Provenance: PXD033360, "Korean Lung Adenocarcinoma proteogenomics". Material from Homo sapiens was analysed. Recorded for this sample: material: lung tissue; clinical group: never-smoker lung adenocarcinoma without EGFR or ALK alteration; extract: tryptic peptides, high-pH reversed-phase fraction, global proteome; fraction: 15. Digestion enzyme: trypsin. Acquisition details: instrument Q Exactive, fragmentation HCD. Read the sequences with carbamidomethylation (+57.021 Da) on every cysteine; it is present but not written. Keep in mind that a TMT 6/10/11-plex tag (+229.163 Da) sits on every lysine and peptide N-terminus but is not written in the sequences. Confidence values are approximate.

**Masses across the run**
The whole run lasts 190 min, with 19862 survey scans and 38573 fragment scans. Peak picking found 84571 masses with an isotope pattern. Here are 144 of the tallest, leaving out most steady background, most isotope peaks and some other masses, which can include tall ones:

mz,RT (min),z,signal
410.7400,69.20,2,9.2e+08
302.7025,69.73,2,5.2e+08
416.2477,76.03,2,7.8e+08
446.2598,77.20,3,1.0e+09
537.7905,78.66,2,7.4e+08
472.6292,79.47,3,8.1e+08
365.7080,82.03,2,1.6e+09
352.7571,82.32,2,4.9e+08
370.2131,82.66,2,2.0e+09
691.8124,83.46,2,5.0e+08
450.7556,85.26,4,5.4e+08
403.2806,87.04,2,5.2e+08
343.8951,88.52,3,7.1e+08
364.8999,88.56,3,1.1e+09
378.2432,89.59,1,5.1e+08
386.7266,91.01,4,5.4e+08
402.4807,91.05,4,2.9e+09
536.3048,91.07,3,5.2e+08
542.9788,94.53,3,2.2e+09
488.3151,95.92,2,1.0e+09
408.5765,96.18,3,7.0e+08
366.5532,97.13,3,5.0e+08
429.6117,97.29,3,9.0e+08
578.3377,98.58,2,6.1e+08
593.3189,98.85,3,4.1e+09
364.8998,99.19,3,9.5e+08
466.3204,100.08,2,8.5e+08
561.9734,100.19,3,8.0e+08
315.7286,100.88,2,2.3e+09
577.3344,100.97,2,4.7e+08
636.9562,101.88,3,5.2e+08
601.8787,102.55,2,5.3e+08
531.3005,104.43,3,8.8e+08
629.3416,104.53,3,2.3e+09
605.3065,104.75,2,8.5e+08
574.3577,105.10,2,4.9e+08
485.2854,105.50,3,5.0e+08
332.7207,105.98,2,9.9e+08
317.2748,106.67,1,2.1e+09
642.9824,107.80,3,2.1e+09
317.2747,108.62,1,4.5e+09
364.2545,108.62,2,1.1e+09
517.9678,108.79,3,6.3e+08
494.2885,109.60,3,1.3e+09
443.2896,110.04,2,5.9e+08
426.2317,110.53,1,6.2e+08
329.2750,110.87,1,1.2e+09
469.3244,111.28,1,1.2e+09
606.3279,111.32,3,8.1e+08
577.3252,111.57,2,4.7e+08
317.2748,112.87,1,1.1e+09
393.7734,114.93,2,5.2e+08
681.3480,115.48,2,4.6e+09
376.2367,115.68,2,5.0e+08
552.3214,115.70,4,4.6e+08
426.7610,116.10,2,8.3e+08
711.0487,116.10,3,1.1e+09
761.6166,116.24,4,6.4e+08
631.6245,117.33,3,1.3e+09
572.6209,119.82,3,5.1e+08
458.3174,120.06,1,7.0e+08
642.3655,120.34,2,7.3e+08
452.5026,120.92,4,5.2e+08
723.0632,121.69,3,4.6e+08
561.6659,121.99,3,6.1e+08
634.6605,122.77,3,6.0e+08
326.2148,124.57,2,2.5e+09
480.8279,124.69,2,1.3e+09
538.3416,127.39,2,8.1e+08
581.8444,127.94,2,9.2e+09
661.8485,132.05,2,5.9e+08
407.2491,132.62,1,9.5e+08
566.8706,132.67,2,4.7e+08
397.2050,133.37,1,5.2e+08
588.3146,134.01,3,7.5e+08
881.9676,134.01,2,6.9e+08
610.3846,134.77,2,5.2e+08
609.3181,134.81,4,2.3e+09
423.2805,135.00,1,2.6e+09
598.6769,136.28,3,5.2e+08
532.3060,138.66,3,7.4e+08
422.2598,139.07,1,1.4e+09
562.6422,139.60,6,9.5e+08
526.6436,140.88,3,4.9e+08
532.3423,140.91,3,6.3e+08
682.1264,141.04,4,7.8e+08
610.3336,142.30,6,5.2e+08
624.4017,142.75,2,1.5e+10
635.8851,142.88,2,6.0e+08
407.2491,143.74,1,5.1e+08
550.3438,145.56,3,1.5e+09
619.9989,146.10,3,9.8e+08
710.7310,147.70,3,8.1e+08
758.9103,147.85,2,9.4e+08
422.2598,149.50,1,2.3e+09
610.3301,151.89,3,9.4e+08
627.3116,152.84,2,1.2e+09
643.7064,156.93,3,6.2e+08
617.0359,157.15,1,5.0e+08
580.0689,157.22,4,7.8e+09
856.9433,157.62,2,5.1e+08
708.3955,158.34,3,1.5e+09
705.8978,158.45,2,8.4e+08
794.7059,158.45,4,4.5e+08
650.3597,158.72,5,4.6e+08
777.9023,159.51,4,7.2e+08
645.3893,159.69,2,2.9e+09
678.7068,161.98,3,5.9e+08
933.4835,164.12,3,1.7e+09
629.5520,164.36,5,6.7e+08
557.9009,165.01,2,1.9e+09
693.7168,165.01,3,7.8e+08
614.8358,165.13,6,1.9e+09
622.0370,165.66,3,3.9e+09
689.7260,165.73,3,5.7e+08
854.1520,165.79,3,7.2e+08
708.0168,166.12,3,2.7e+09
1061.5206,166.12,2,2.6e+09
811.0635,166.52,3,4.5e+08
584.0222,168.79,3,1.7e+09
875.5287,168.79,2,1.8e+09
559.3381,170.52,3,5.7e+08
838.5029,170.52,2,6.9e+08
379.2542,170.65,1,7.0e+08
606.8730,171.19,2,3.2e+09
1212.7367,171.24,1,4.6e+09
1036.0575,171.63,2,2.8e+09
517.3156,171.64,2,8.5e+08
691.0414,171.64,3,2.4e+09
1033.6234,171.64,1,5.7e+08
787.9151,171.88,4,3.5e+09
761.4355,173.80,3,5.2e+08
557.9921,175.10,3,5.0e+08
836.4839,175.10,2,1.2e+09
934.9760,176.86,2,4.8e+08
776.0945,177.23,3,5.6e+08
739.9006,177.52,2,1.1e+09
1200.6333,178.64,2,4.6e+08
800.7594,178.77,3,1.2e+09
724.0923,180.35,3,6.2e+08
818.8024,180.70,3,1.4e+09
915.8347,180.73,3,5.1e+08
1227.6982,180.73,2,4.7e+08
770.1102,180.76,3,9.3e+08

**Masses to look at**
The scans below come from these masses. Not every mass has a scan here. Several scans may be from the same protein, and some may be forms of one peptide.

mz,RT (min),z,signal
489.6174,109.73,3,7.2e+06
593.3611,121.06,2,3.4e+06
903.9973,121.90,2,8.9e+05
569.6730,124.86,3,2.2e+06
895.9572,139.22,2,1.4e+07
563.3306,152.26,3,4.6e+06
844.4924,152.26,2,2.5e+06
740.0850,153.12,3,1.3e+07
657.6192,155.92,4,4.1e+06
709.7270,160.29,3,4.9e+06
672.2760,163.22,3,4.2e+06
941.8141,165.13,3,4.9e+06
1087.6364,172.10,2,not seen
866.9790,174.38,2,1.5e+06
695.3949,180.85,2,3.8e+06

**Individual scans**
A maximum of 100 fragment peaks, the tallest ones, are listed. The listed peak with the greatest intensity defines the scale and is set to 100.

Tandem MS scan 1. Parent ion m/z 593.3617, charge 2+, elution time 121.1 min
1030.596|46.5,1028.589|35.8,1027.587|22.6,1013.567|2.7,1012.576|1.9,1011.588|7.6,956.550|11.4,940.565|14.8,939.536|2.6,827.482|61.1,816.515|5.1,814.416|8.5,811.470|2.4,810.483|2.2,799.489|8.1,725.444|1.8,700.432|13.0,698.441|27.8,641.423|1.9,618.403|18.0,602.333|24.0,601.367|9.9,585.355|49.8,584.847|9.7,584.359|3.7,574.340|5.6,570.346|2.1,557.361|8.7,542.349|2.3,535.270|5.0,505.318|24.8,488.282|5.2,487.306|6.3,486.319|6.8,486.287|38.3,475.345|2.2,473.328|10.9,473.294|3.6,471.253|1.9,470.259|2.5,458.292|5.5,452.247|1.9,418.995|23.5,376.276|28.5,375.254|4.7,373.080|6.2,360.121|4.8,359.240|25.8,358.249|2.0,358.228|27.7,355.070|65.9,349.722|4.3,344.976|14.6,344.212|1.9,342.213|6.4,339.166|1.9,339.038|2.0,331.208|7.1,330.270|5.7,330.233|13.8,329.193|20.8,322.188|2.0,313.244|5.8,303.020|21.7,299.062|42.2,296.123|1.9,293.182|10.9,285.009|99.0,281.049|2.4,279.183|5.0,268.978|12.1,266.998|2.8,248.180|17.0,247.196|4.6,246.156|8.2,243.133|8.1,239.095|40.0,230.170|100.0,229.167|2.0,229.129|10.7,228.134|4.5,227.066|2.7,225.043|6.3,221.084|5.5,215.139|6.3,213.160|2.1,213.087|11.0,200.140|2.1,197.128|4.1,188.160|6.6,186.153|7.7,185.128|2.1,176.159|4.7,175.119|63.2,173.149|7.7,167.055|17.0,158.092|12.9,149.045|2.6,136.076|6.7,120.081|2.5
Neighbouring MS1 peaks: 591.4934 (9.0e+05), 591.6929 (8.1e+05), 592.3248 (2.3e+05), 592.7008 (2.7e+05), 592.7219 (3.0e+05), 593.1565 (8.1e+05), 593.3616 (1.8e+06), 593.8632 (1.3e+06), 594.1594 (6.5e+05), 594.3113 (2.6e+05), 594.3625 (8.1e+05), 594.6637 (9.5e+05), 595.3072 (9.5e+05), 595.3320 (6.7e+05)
Assignments:
  175.119 y1 +R
  246.156 y2 +A
  359.240 y3 +L
  488.282 y4 +E
  601.367 y5 +I
  700.432 y6 +V
  358.228 b1 +Q
  486.287 b2 +Q
  585.355 b3 +V
  698.441 b4 +I
  827.482 b5 +E
  940.565 b6 +L
  158.092 y1-NH3
  229.129 y2-NH3
  342.213 y3-NH3
  471.253 y4-NH3
  810.483 y7-H2O
  811.470 y7-NH3
  330.233 a1
  458.292 a2
  557.361 a3
  799.489 a5
  584.359 prec-H2O²⁺
  584.847 prec-NH3²⁺
  470.259 int QVIE
  230.170 cleaved tag
Ranked matches:
- QQVIELAR, 0.99

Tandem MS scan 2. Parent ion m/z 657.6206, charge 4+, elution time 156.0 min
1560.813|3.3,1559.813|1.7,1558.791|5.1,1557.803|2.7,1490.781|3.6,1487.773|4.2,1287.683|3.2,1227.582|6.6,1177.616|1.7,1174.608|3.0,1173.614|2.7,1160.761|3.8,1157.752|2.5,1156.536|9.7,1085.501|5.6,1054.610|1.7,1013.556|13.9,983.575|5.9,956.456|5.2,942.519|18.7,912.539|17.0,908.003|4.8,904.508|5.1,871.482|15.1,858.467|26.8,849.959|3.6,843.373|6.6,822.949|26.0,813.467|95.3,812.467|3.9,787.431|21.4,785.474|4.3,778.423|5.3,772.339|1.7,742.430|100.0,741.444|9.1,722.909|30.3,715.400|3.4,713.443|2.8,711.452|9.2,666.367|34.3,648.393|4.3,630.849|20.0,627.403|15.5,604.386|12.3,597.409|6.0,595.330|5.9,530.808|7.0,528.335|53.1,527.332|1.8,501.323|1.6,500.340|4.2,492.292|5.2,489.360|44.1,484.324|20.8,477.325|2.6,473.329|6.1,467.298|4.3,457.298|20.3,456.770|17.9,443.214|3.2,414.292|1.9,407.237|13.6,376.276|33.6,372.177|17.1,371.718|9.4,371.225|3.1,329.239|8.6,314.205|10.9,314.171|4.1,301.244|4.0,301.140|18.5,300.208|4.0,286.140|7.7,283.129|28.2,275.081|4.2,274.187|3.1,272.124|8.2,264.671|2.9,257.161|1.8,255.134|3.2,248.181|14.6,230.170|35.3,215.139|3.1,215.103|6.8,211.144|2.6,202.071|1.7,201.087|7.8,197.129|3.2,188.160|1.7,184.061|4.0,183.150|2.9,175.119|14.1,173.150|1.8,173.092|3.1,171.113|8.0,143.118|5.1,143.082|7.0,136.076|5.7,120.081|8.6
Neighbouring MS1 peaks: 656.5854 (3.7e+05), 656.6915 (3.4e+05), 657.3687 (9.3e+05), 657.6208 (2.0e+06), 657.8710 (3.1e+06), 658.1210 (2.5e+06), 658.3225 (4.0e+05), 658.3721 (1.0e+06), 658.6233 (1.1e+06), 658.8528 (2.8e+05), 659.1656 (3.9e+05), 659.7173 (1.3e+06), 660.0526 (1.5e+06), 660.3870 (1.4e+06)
Assignments:
  376.276 y1 +K
  489.360 y2 +I
  604.386 y3 +D
  741.444 y4 +H
  371.225 y4²⁺
  904.508 y5 +Y
  530.808 y6²⁺ +R
  595.330 y7²⁺ +E
  630.849 y8²⁺ +A
  666.367 y9²⁺ +A
  722.909 y10²⁺ +L
  787.431 y11²⁺ +E
  822.949 y12²⁺ +A
  858.467 y13²⁺ +A
  908.003 y14²⁺ +V
  329.239 b1 +V
  457.298 b2 +Q
  528.335 b3 +A
  627.403 b4 +V
  742.430 b5 +D
  813.467 b6 +A
  912.539 b7 +V
  983.575 b8 +A
  1054.610 b9 +A
  778.423 y11-H2O²⁺
  849.959 y13-NH3²⁺
  301.244 a1
  500.340 a3
  785.474 a6
  143.082 int AA
  143.118 int AV-CO
  171.113 int AV
  173.092 int AE-CO
  201.087 int AE
  215.103 int VD
  272.124 int AAE
  286.140 int AVD
  314.171 int AEL
  136.076 imm Y
  230.170 cleaved tag
Ranked matches:
- VQAVDAVAAELAAERYHDIK, 0.99

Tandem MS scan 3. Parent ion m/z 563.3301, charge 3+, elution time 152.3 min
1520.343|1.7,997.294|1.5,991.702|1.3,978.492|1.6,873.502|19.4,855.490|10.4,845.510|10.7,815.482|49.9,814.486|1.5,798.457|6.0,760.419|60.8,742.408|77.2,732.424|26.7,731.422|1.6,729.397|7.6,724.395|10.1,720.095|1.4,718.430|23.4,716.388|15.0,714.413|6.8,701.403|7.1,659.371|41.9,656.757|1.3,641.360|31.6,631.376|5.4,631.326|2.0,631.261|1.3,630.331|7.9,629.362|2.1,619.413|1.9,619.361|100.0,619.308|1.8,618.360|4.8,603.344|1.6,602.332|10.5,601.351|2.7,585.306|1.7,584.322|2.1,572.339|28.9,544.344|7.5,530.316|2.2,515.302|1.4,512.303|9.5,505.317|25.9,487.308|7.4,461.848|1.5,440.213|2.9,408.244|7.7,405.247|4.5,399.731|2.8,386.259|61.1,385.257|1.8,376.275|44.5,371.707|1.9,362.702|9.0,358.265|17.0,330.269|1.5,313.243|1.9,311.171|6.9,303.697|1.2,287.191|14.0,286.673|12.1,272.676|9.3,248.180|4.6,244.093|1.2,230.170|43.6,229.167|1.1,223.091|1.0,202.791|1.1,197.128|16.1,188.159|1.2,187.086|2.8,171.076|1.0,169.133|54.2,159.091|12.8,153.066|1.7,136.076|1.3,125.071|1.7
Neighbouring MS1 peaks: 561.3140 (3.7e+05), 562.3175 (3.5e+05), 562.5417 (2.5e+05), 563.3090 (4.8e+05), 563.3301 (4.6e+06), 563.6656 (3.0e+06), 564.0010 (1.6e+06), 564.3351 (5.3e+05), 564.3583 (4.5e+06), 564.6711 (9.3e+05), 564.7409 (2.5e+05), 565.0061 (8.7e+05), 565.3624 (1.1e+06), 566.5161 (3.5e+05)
Assignments:
  376.275 y1 +K
  505.317 y2 +E
  619.361 y3 +N
  718.430 y4 +V
  815.482 y5 +P
  408.244 y5²⁺
  701.403 y10²⁺
  287.191 b1 +G
  386.259 b2 +V
  572.339 b3 +W
  659.371 b4 +S
  760.419 b5 +T
  873.502 b6 +L
  487.308 y2-H2O
  601.351 y3-H2O
  602.332 y3-NH3
  798.457 y5-NH3
  399.731 y5-NH3²⁺
  641.360 b4-H2O
  742.408 b5-H2O
  855.490 b6-H2O
  358.265 a2
  544.344 a3
  631.376 a4
  732.424 a5
  845.510 a6
  169.133 int PV-CO
  197.128 int PV
  244.093 int NE
  311.171 int PVN
  440.213 int PVNE
  159.091 imm W
  230.170 cleaved tag
Ranked matches:
- GVWSTLPVNEK, 0.99

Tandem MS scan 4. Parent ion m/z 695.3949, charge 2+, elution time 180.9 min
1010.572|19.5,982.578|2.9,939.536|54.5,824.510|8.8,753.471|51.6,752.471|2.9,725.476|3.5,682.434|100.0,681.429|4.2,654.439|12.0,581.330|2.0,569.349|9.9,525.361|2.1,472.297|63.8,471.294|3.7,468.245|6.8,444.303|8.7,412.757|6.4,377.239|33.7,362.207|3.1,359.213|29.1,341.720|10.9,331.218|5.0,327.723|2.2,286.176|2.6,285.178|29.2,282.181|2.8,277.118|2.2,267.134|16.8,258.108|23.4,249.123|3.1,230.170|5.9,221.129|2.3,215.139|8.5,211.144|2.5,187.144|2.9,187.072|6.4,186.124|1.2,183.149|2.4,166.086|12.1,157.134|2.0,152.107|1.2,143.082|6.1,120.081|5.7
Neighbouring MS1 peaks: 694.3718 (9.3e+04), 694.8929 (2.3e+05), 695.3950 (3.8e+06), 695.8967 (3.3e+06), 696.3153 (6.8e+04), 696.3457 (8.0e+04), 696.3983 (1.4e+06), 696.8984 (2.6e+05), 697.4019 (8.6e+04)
Assignments:
  166.086 y1 +F
  267.134 y2 +T
  359.213 b1 +E
  472.297 b2 +L
  569.349 b3 +P
  682.434 b4 +L
  753.471 b5 +A
  824.510 b6 +A
  939.536 b7 +D
  1010.572 b8 +A
  249.123 y2-H2O
  362.207 y3-H2O
  331.218 a1
  444.303 a2
  654.439 a4
  725.476 a5
  982.578 a8
  143.082 int AA
  183.149 int LP-CO
  187.072 int AD
  187.144 int LT-CO
  211.144 int LP
  215.139 int LT
  258.108 int AAD
  282.181 int PLA
  286.176 int ALT
  468.245 int PLAAD
  120.081 imm F
  230.170 cleaved tag
Ranked matches:
- ELPLAADALTF, 0.99

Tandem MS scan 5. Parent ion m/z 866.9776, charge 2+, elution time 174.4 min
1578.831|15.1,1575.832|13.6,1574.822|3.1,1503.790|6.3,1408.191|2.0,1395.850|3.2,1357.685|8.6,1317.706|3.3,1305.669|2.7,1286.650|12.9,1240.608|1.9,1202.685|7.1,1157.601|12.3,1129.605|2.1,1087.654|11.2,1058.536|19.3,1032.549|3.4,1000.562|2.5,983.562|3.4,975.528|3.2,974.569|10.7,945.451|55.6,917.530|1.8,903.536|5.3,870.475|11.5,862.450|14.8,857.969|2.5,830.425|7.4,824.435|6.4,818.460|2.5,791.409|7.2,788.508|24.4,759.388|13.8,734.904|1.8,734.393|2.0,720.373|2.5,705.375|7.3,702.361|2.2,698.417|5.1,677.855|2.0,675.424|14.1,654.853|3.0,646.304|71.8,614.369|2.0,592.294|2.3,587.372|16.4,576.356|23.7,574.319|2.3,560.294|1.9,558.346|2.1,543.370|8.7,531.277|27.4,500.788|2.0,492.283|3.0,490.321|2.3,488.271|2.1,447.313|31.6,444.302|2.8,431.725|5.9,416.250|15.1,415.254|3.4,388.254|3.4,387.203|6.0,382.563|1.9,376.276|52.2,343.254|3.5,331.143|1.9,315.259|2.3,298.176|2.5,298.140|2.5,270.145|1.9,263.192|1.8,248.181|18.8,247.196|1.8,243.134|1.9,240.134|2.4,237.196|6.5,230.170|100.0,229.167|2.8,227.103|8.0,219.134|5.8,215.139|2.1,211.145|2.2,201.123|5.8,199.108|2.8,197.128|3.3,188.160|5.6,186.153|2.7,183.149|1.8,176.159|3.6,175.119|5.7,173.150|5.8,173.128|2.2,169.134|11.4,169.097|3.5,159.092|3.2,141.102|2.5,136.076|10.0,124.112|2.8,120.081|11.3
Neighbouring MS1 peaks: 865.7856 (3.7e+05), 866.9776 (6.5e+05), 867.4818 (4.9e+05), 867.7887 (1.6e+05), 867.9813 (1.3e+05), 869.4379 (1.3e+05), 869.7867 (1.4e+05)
Assignments:
  376.276 y1 +K
  447.313 y2 +A
  576.356 y3 +E
  675.424 y4 +V
  788.508 y5 +L
  903.536 y6 +D
  974.569 y7 +A
  1087.654 y8 +I
  1202.685 y9 +D
  1317.706 y10 +D
  416.250 b1 +W
  531.277 b2 +D
  646.304 b3 +D
  759.388 b4 +I
  830.425 b5 +A
  945.451 b6 +D
  1058.536 b7 +L
  1157.601 b8 +V
  1286.650 b9 +E
  1357.685 b10 +A
  558.346 y3-H2O
  388.254 a1
  1129.605 a8
  857.969 prec-H2O²⁺
  159.092 imm W
  230.170 cleaved tag
Ranked matches:
- WDDIADLVEAK, 0.99

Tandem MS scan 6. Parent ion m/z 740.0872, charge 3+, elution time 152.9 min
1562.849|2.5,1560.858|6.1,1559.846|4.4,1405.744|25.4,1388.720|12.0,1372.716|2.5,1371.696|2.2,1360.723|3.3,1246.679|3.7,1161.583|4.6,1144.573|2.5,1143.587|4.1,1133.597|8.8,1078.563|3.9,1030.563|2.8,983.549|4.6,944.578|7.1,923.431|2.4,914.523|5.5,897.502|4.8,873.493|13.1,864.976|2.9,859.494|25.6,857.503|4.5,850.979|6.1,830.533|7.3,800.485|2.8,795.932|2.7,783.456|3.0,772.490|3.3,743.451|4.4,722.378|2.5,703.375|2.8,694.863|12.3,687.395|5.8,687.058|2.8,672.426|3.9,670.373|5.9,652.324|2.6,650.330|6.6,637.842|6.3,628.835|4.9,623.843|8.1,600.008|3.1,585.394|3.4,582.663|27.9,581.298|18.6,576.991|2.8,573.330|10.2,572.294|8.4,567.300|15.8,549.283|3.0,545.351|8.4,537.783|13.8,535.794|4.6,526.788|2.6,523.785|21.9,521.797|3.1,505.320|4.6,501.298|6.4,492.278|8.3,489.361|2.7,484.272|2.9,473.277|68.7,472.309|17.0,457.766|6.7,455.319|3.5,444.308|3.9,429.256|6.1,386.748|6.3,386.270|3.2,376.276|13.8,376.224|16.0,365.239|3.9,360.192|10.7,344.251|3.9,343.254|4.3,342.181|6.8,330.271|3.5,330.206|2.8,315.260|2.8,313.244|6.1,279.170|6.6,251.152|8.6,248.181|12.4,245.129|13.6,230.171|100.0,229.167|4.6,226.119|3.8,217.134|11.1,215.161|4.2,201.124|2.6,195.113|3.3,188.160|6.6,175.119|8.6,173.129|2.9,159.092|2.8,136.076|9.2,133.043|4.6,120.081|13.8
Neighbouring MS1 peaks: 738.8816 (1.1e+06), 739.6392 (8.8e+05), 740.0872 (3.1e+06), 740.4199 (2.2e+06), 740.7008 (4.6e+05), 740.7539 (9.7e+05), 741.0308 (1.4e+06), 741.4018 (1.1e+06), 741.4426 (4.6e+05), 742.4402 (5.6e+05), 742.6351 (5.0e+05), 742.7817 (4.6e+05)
Assignments:
  279.170 y2 +FL
  376.224 y3 +P
  473.277 y4 +P
  830.533 y5 +K
  944.578 y6 +N
  386.270 b1 +R
  501.298 b2 +D
  251.152 b2²⁺
  687.395 b4 +VS
  800.485 b5 +L
  857.503 b6 +G
  429.256 b6²⁺
  914.523 b7 +G
  457.766 b7²⁺
  537.783 b8²⁺ +C
  1161.583 b9 +S
  581.298 b9²⁺
  637.842 b10²⁺ +L
  1388.720 b11 +N
  694.863 b11²⁺
  873.493 b12²⁺ +K
  484.272 b2-NH3
  670.373 b4-NH3
  783.456 b5-NH3
  897.502 b7-NH3
  1143.587 b9-H2O
  1144.573 b9-NH3
  572.294 b9-H2O²⁺
  628.835 b10-H2O²⁺
  1371.696 b11-NH3
  864.976 b12-NH3²⁺
  772.490 a5
  1133.597 a9
  1360.723 a11
  342.181 int PPF
  585.394 int LNK
  672.426 int SLNK
  120.081 imm F
  133.043 imm C(cam)
  230.171 cleaved tag
Ranked matches:
- RDVSLGGCSLNKPPFL, 0.99

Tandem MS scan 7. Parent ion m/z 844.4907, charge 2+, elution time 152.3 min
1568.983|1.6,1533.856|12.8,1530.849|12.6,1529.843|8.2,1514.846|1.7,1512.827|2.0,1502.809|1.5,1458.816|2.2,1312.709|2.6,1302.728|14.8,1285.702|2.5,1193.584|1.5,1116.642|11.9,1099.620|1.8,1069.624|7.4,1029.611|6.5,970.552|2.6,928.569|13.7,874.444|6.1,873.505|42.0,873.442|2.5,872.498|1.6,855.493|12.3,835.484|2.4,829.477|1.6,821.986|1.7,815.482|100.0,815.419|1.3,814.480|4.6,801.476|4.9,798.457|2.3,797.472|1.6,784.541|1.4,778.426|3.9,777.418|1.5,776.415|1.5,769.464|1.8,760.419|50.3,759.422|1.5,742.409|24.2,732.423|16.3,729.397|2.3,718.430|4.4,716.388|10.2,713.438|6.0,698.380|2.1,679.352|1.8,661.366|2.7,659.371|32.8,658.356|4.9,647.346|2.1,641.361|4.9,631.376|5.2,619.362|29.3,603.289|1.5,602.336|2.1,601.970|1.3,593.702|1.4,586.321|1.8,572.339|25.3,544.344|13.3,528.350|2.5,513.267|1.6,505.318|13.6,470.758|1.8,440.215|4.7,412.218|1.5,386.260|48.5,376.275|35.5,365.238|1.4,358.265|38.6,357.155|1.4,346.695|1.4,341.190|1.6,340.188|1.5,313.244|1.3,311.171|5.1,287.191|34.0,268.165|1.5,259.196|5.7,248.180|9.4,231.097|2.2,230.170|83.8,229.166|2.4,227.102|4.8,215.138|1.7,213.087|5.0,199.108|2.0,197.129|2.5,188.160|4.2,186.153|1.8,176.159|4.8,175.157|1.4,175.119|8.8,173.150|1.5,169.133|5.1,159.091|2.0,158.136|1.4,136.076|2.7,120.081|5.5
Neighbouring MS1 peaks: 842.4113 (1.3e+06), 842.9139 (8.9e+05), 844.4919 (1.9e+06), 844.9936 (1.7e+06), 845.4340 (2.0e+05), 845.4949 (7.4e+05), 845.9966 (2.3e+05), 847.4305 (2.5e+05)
Same neutral mass as scan 3, in a different charge state and at about the same time. Recurring here: scan 3's b4, b5, b6, y1, y2, y3, y4 and y5.
Assignments:
  376.275 y1 +K
  505.318 y2 +E
  619.362 y3 +N
  718.430 y4 +V
  815.482 y5 +P
  928.569 y6 +L
  1029.611 y7 +T
  1116.642 y8 +S
  1302.728 y9 +W
  287.191 b1 +G
  386.260 b2 +V
  572.339 b3 +W
  659.371 b4 +S
  760.419 b5 +T
  873.505 b6 +L
  970.552 b7 +P
  1069.624 b8 +V
  1312.709 b10 +NE
  602.336 y3-NH3
  797.472 y5-H2O
  798.457 y5-NH3
  1099.620 y8-NH3
  1285.702 y9-NH3
  641.361 b4-H2O
  742.409 b5-H2O
  855.493 b6-H2O
  259.196 a1
  358.265 a2
  544.344 a3
  631.376 a4
  732.423 a5
  835.484 prec-H2O²⁺
  169.133 int PV-CO
  197.129 int PV
  215.138 int TL
  311.171 int PVN
  440.215 int PVNE
  159.091 imm W
  230.170 cleaved tag
Ranked matches:
- GVWSTLPVNEK, 0.99

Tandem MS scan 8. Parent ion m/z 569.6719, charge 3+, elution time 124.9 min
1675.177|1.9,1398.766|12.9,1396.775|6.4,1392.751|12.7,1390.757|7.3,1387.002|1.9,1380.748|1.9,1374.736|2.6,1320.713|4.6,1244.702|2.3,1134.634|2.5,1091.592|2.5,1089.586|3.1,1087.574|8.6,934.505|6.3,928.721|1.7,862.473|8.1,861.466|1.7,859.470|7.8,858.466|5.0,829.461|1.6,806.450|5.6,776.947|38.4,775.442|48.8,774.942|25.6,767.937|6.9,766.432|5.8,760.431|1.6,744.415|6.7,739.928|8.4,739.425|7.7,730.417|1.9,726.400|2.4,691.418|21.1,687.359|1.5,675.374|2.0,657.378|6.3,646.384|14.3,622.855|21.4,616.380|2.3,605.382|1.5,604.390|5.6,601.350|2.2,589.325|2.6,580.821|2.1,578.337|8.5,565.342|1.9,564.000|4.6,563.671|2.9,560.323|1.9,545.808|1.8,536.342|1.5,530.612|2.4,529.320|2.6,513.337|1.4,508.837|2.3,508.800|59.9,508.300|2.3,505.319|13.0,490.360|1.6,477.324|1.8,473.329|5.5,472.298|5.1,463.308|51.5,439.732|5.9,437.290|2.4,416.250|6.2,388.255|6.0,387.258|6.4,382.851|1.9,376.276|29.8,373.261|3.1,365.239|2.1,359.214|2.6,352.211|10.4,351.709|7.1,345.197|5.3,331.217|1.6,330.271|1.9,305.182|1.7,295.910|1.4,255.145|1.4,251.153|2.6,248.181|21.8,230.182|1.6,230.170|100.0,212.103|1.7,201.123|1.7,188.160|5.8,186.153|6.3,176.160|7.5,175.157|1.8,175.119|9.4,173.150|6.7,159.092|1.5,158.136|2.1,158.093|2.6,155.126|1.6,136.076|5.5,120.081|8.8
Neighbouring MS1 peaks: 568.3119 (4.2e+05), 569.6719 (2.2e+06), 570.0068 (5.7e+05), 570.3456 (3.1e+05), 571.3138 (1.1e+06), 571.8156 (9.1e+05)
Assignments:
  376.276 y1 +K
  463.308 y2 +S
  578.337 y3 +D
  691.418 y4 +L
  806.450 y5 +D
  934.505 y6 +Q
  646.384 y7²⁺ +K
  416.250 b1 +W
  387.258 b2²⁺ +K
  508.800 b4²⁺ +QD
  565.342 b5²⁺ +L
  1244.702 b6 +D
  622.855 b6²⁺
  560.323 y3-H2O
  388.255 a1
  563.671 prec-H2O³⁺
  564.000 prec-NH3³⁺
  601.350 int KQD
  159.092 imm W
  230.170 cleaved tag
Ranked matches:
- WKQDLDSK, 0.99

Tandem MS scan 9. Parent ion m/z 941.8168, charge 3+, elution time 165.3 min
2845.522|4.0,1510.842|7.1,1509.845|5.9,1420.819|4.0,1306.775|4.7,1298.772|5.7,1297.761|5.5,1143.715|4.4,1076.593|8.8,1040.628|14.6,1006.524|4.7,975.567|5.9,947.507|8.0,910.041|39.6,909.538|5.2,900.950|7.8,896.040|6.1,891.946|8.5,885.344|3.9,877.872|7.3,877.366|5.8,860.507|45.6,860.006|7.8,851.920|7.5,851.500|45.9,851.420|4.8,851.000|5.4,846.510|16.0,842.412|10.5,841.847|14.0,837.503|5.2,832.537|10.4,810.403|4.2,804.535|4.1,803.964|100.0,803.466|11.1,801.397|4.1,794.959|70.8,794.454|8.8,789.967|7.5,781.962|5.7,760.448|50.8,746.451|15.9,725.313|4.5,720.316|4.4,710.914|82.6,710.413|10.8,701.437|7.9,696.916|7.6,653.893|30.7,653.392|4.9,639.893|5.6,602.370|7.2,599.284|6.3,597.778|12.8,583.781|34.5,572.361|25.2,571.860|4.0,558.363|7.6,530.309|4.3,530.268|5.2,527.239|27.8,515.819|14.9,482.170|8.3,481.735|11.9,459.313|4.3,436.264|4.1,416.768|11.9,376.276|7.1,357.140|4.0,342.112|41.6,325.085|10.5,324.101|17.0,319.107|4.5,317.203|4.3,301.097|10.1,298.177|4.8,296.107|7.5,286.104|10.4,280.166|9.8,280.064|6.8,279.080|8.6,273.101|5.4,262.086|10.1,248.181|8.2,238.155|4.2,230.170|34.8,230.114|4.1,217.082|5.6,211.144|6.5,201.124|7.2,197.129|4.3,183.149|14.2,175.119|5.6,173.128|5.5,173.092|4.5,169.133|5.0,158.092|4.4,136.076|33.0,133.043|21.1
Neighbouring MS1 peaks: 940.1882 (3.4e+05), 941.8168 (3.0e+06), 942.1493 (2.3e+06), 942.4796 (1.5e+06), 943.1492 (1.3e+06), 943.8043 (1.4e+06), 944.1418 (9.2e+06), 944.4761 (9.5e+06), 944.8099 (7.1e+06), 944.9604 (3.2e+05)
Assignments:
  342.112 y2 +CY
  317.203 b1 +S
  832.537 b4 +TGK
  416.768 b4²⁺
  515.819 b6²⁺ +PT
  1143.715 b7 +L
  572.361 b7²⁺
  1306.775 b8 +Y
  653.893 b8²⁺
  1420.819 b9 +N
  710.914 b9²⁺
  760.448 b10²⁺ +V
  803.964 b11²⁺ +S
  860.507 b12²⁺ +L
  910.041 b13²⁺ +V
  975.567 b14²⁺ +M
  1076.593 b16²⁺ +SD
  324.101 y2-H2O
  482.170 y4-H2O
  794.959 b11-H2O²⁺
  851.500 b12-H2O²⁺
  804.535 a4
  173.092 int TA
  173.128 int SL-CO
  201.124 int SL
  217.082 int DT
  230.114 int TAG
  262.086 int TC
  301.097 int GTC-H2O
  319.107 int GTC
  133.043 imm C(cam)
  136.076 imm Y
  230.170 cleaved tag
Ranked matches:
- STGKPTLYNVSLVMSDTAGTCY, 0.98

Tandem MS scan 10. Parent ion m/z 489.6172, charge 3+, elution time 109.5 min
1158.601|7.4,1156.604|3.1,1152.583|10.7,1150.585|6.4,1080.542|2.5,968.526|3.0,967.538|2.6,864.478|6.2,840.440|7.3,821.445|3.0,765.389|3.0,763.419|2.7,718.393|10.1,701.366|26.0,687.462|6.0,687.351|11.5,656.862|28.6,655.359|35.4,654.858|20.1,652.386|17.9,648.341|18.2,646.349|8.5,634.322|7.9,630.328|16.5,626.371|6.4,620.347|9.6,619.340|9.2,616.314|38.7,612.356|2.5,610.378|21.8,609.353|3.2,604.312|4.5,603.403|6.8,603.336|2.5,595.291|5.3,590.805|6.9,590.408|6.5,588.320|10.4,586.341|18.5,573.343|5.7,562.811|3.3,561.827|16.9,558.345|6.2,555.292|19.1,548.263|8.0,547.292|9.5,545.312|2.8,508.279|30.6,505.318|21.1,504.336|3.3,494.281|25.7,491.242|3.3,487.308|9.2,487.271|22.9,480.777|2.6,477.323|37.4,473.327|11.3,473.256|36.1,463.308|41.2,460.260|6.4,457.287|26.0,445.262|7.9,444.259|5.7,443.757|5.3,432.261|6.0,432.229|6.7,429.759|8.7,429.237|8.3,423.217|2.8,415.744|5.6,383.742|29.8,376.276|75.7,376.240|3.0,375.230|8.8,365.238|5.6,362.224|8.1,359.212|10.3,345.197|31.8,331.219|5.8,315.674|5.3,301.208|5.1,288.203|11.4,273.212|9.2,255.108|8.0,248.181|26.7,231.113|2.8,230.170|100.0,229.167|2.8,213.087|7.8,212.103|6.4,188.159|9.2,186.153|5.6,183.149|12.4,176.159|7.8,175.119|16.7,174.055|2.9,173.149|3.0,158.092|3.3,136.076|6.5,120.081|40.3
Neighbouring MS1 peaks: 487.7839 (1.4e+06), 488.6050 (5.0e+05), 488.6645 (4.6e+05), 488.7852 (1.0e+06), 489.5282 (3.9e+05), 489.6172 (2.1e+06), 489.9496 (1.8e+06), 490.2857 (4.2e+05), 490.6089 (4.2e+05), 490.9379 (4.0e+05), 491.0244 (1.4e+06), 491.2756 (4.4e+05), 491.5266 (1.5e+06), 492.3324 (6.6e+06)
Assignments:
  376.276 y1 +K
  463.308 y2 +S
  610.378 y3 +F
  383.742 y4²⁺ +R
  561.827 y7²⁺ +QID
  345.197 b1 +D
  473.256 b2 +Q
  586.341 b3 +I
  701.366 b4 +D
  429.237 b5²⁺ +R
  375.230 y4-NH3²⁺
  864.478 y5-NH3
  840.440 b5-NH3
  445.262 a2
  558.345 a3
  120.081 imm F
  230.170 cleaved tag
Ranked matches:
- DQIDRFSK, 0.99

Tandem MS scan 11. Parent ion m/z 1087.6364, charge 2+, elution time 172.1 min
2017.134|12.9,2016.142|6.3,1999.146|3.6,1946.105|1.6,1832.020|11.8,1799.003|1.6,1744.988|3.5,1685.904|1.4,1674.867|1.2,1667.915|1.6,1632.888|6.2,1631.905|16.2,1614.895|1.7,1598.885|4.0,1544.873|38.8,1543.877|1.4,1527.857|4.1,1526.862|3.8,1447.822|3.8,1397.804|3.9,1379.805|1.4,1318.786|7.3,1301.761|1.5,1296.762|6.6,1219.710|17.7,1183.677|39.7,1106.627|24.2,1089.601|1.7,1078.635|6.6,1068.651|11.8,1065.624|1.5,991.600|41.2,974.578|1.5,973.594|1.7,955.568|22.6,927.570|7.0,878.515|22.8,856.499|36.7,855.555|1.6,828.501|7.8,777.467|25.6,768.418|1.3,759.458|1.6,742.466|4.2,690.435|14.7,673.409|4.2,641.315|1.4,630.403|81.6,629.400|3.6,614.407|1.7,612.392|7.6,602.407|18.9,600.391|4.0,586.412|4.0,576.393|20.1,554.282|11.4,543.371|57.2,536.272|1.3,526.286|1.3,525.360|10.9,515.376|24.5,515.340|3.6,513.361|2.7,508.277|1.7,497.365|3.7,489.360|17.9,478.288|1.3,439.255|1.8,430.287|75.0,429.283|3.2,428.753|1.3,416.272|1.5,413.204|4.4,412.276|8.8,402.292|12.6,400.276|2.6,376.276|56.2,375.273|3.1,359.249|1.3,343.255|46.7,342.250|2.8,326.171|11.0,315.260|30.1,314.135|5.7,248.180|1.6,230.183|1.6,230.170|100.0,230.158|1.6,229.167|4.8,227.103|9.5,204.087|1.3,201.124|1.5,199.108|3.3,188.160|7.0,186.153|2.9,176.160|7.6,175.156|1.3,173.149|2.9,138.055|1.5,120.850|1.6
Assignments:
  376.276 y1 +K
  489.360 y2 +L
  576.393 y3 +S
  690.435 y4 +N
  777.467 y5 +S
  878.515 y6 +T
  991.600 y7 +L
  1106.627 y8 +D
  1219.710 y9 +L
  1318.786 y10 +V
  1447.822 y11 +E
  1544.873 y12 +P
  1631.905 y13 +S
  1744.988 y14 +L
  1832.020 y15 +S
  343.255 b1 +L
  430.287 b2 +S
  543.371 b3 +L
  630.403 b4 +S
  856.499 b6 +PE
  955.568 b7 +V
  1068.651 b8 +L
  1183.677 b9 +D
  1296.762 b10 +L
  1397.804 b11 +T
  1598.885 b13 +SN
  1685.904 b14 +S
  1799.003 b15 +L
  359.249 y1-NH3
  673.409 y4-NH3
  759.458 y5-H2O
  973.594 y7-H2O
  974.578 y7-NH3
  1089.601 y8-NH3
  1301.761 y10-NH3
  1526.862 y12-H2O
  1527.857 y12-NH3
  412.276 b2-H2O
  525.360 b3-H2O
  612.392 b4-H2O
  1379.805 b11-H2O
  1667.915 b14-H2O
  315.260 a1
  402.292 a2
  515.376 a3
  602.407 a4
  828.501 a6
  927.570 a7
  1078.635 prec-H2O²⁺
  199.108 int PE-CO
  201.124 int SL
  227.103 int PE
  314.135 int SPE
  326.171 int PEV
  413.204 int SPEV
  439.255 int PEVL
  554.282 int PEVLD
  230.170 cleaved tag
Ranked matches:
- LSLSPEVLDLTSNSLK, 0.99

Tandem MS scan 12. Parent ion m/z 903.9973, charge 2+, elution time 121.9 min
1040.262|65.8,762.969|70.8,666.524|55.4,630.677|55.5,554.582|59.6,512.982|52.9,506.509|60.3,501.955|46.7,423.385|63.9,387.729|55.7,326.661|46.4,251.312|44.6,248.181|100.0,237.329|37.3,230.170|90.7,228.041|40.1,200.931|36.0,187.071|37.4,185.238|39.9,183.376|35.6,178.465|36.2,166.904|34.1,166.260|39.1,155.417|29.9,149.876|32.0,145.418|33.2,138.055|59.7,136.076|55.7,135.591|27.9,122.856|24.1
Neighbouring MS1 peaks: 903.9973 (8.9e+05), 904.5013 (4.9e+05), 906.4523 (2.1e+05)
Assignments: no assignments
Ranked matches: no peptide assigned

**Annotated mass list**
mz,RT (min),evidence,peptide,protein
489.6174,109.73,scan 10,DQIDRFSK,RAB29
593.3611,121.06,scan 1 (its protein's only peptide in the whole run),QQVIELAR,STEAP2 (rests on one peptide)
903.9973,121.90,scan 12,unknown,-
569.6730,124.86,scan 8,WKQDLDSK,RAB29
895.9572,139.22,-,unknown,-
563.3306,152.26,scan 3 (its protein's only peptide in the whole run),GVWSTLPVNEK,YTHDC1 (rests on one peptide)
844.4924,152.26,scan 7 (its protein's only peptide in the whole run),GVWSTLPVNEK,YTHDC1 (rests on one peptide)
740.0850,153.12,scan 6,RDVSLGGCSLNKPPFL,LAMA3
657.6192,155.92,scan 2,VQAVDAVAAELAAERYHDIK,SPTBN2
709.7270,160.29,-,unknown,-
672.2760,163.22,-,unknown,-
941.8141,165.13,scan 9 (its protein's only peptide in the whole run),STGKPTLYNVSLVMSDTAGTCY,Immunoglobulin mu heavy chain (P0DOX6) (rests on one peptide)
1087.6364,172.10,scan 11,LSLSPEVLDLTSNSLK,LAMA3
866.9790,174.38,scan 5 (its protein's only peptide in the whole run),WDDIADLVEAK,KATNA1 (rests on one peptide)
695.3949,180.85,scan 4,ELPLAADALTF,PKP3

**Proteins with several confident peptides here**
- Scans 6 and 11: 2 peptides of Laminin subunit alpha-3 (LAMA3, Q16787). These scans cover residues 2904-2935 of its 3333 residues.
- Scans 8 and 10: 2 peptides of Ras-related protein Rab-7L1 (RAB29, O14966). These scans cover residues 102-109 and 137-144 of its 203 residues.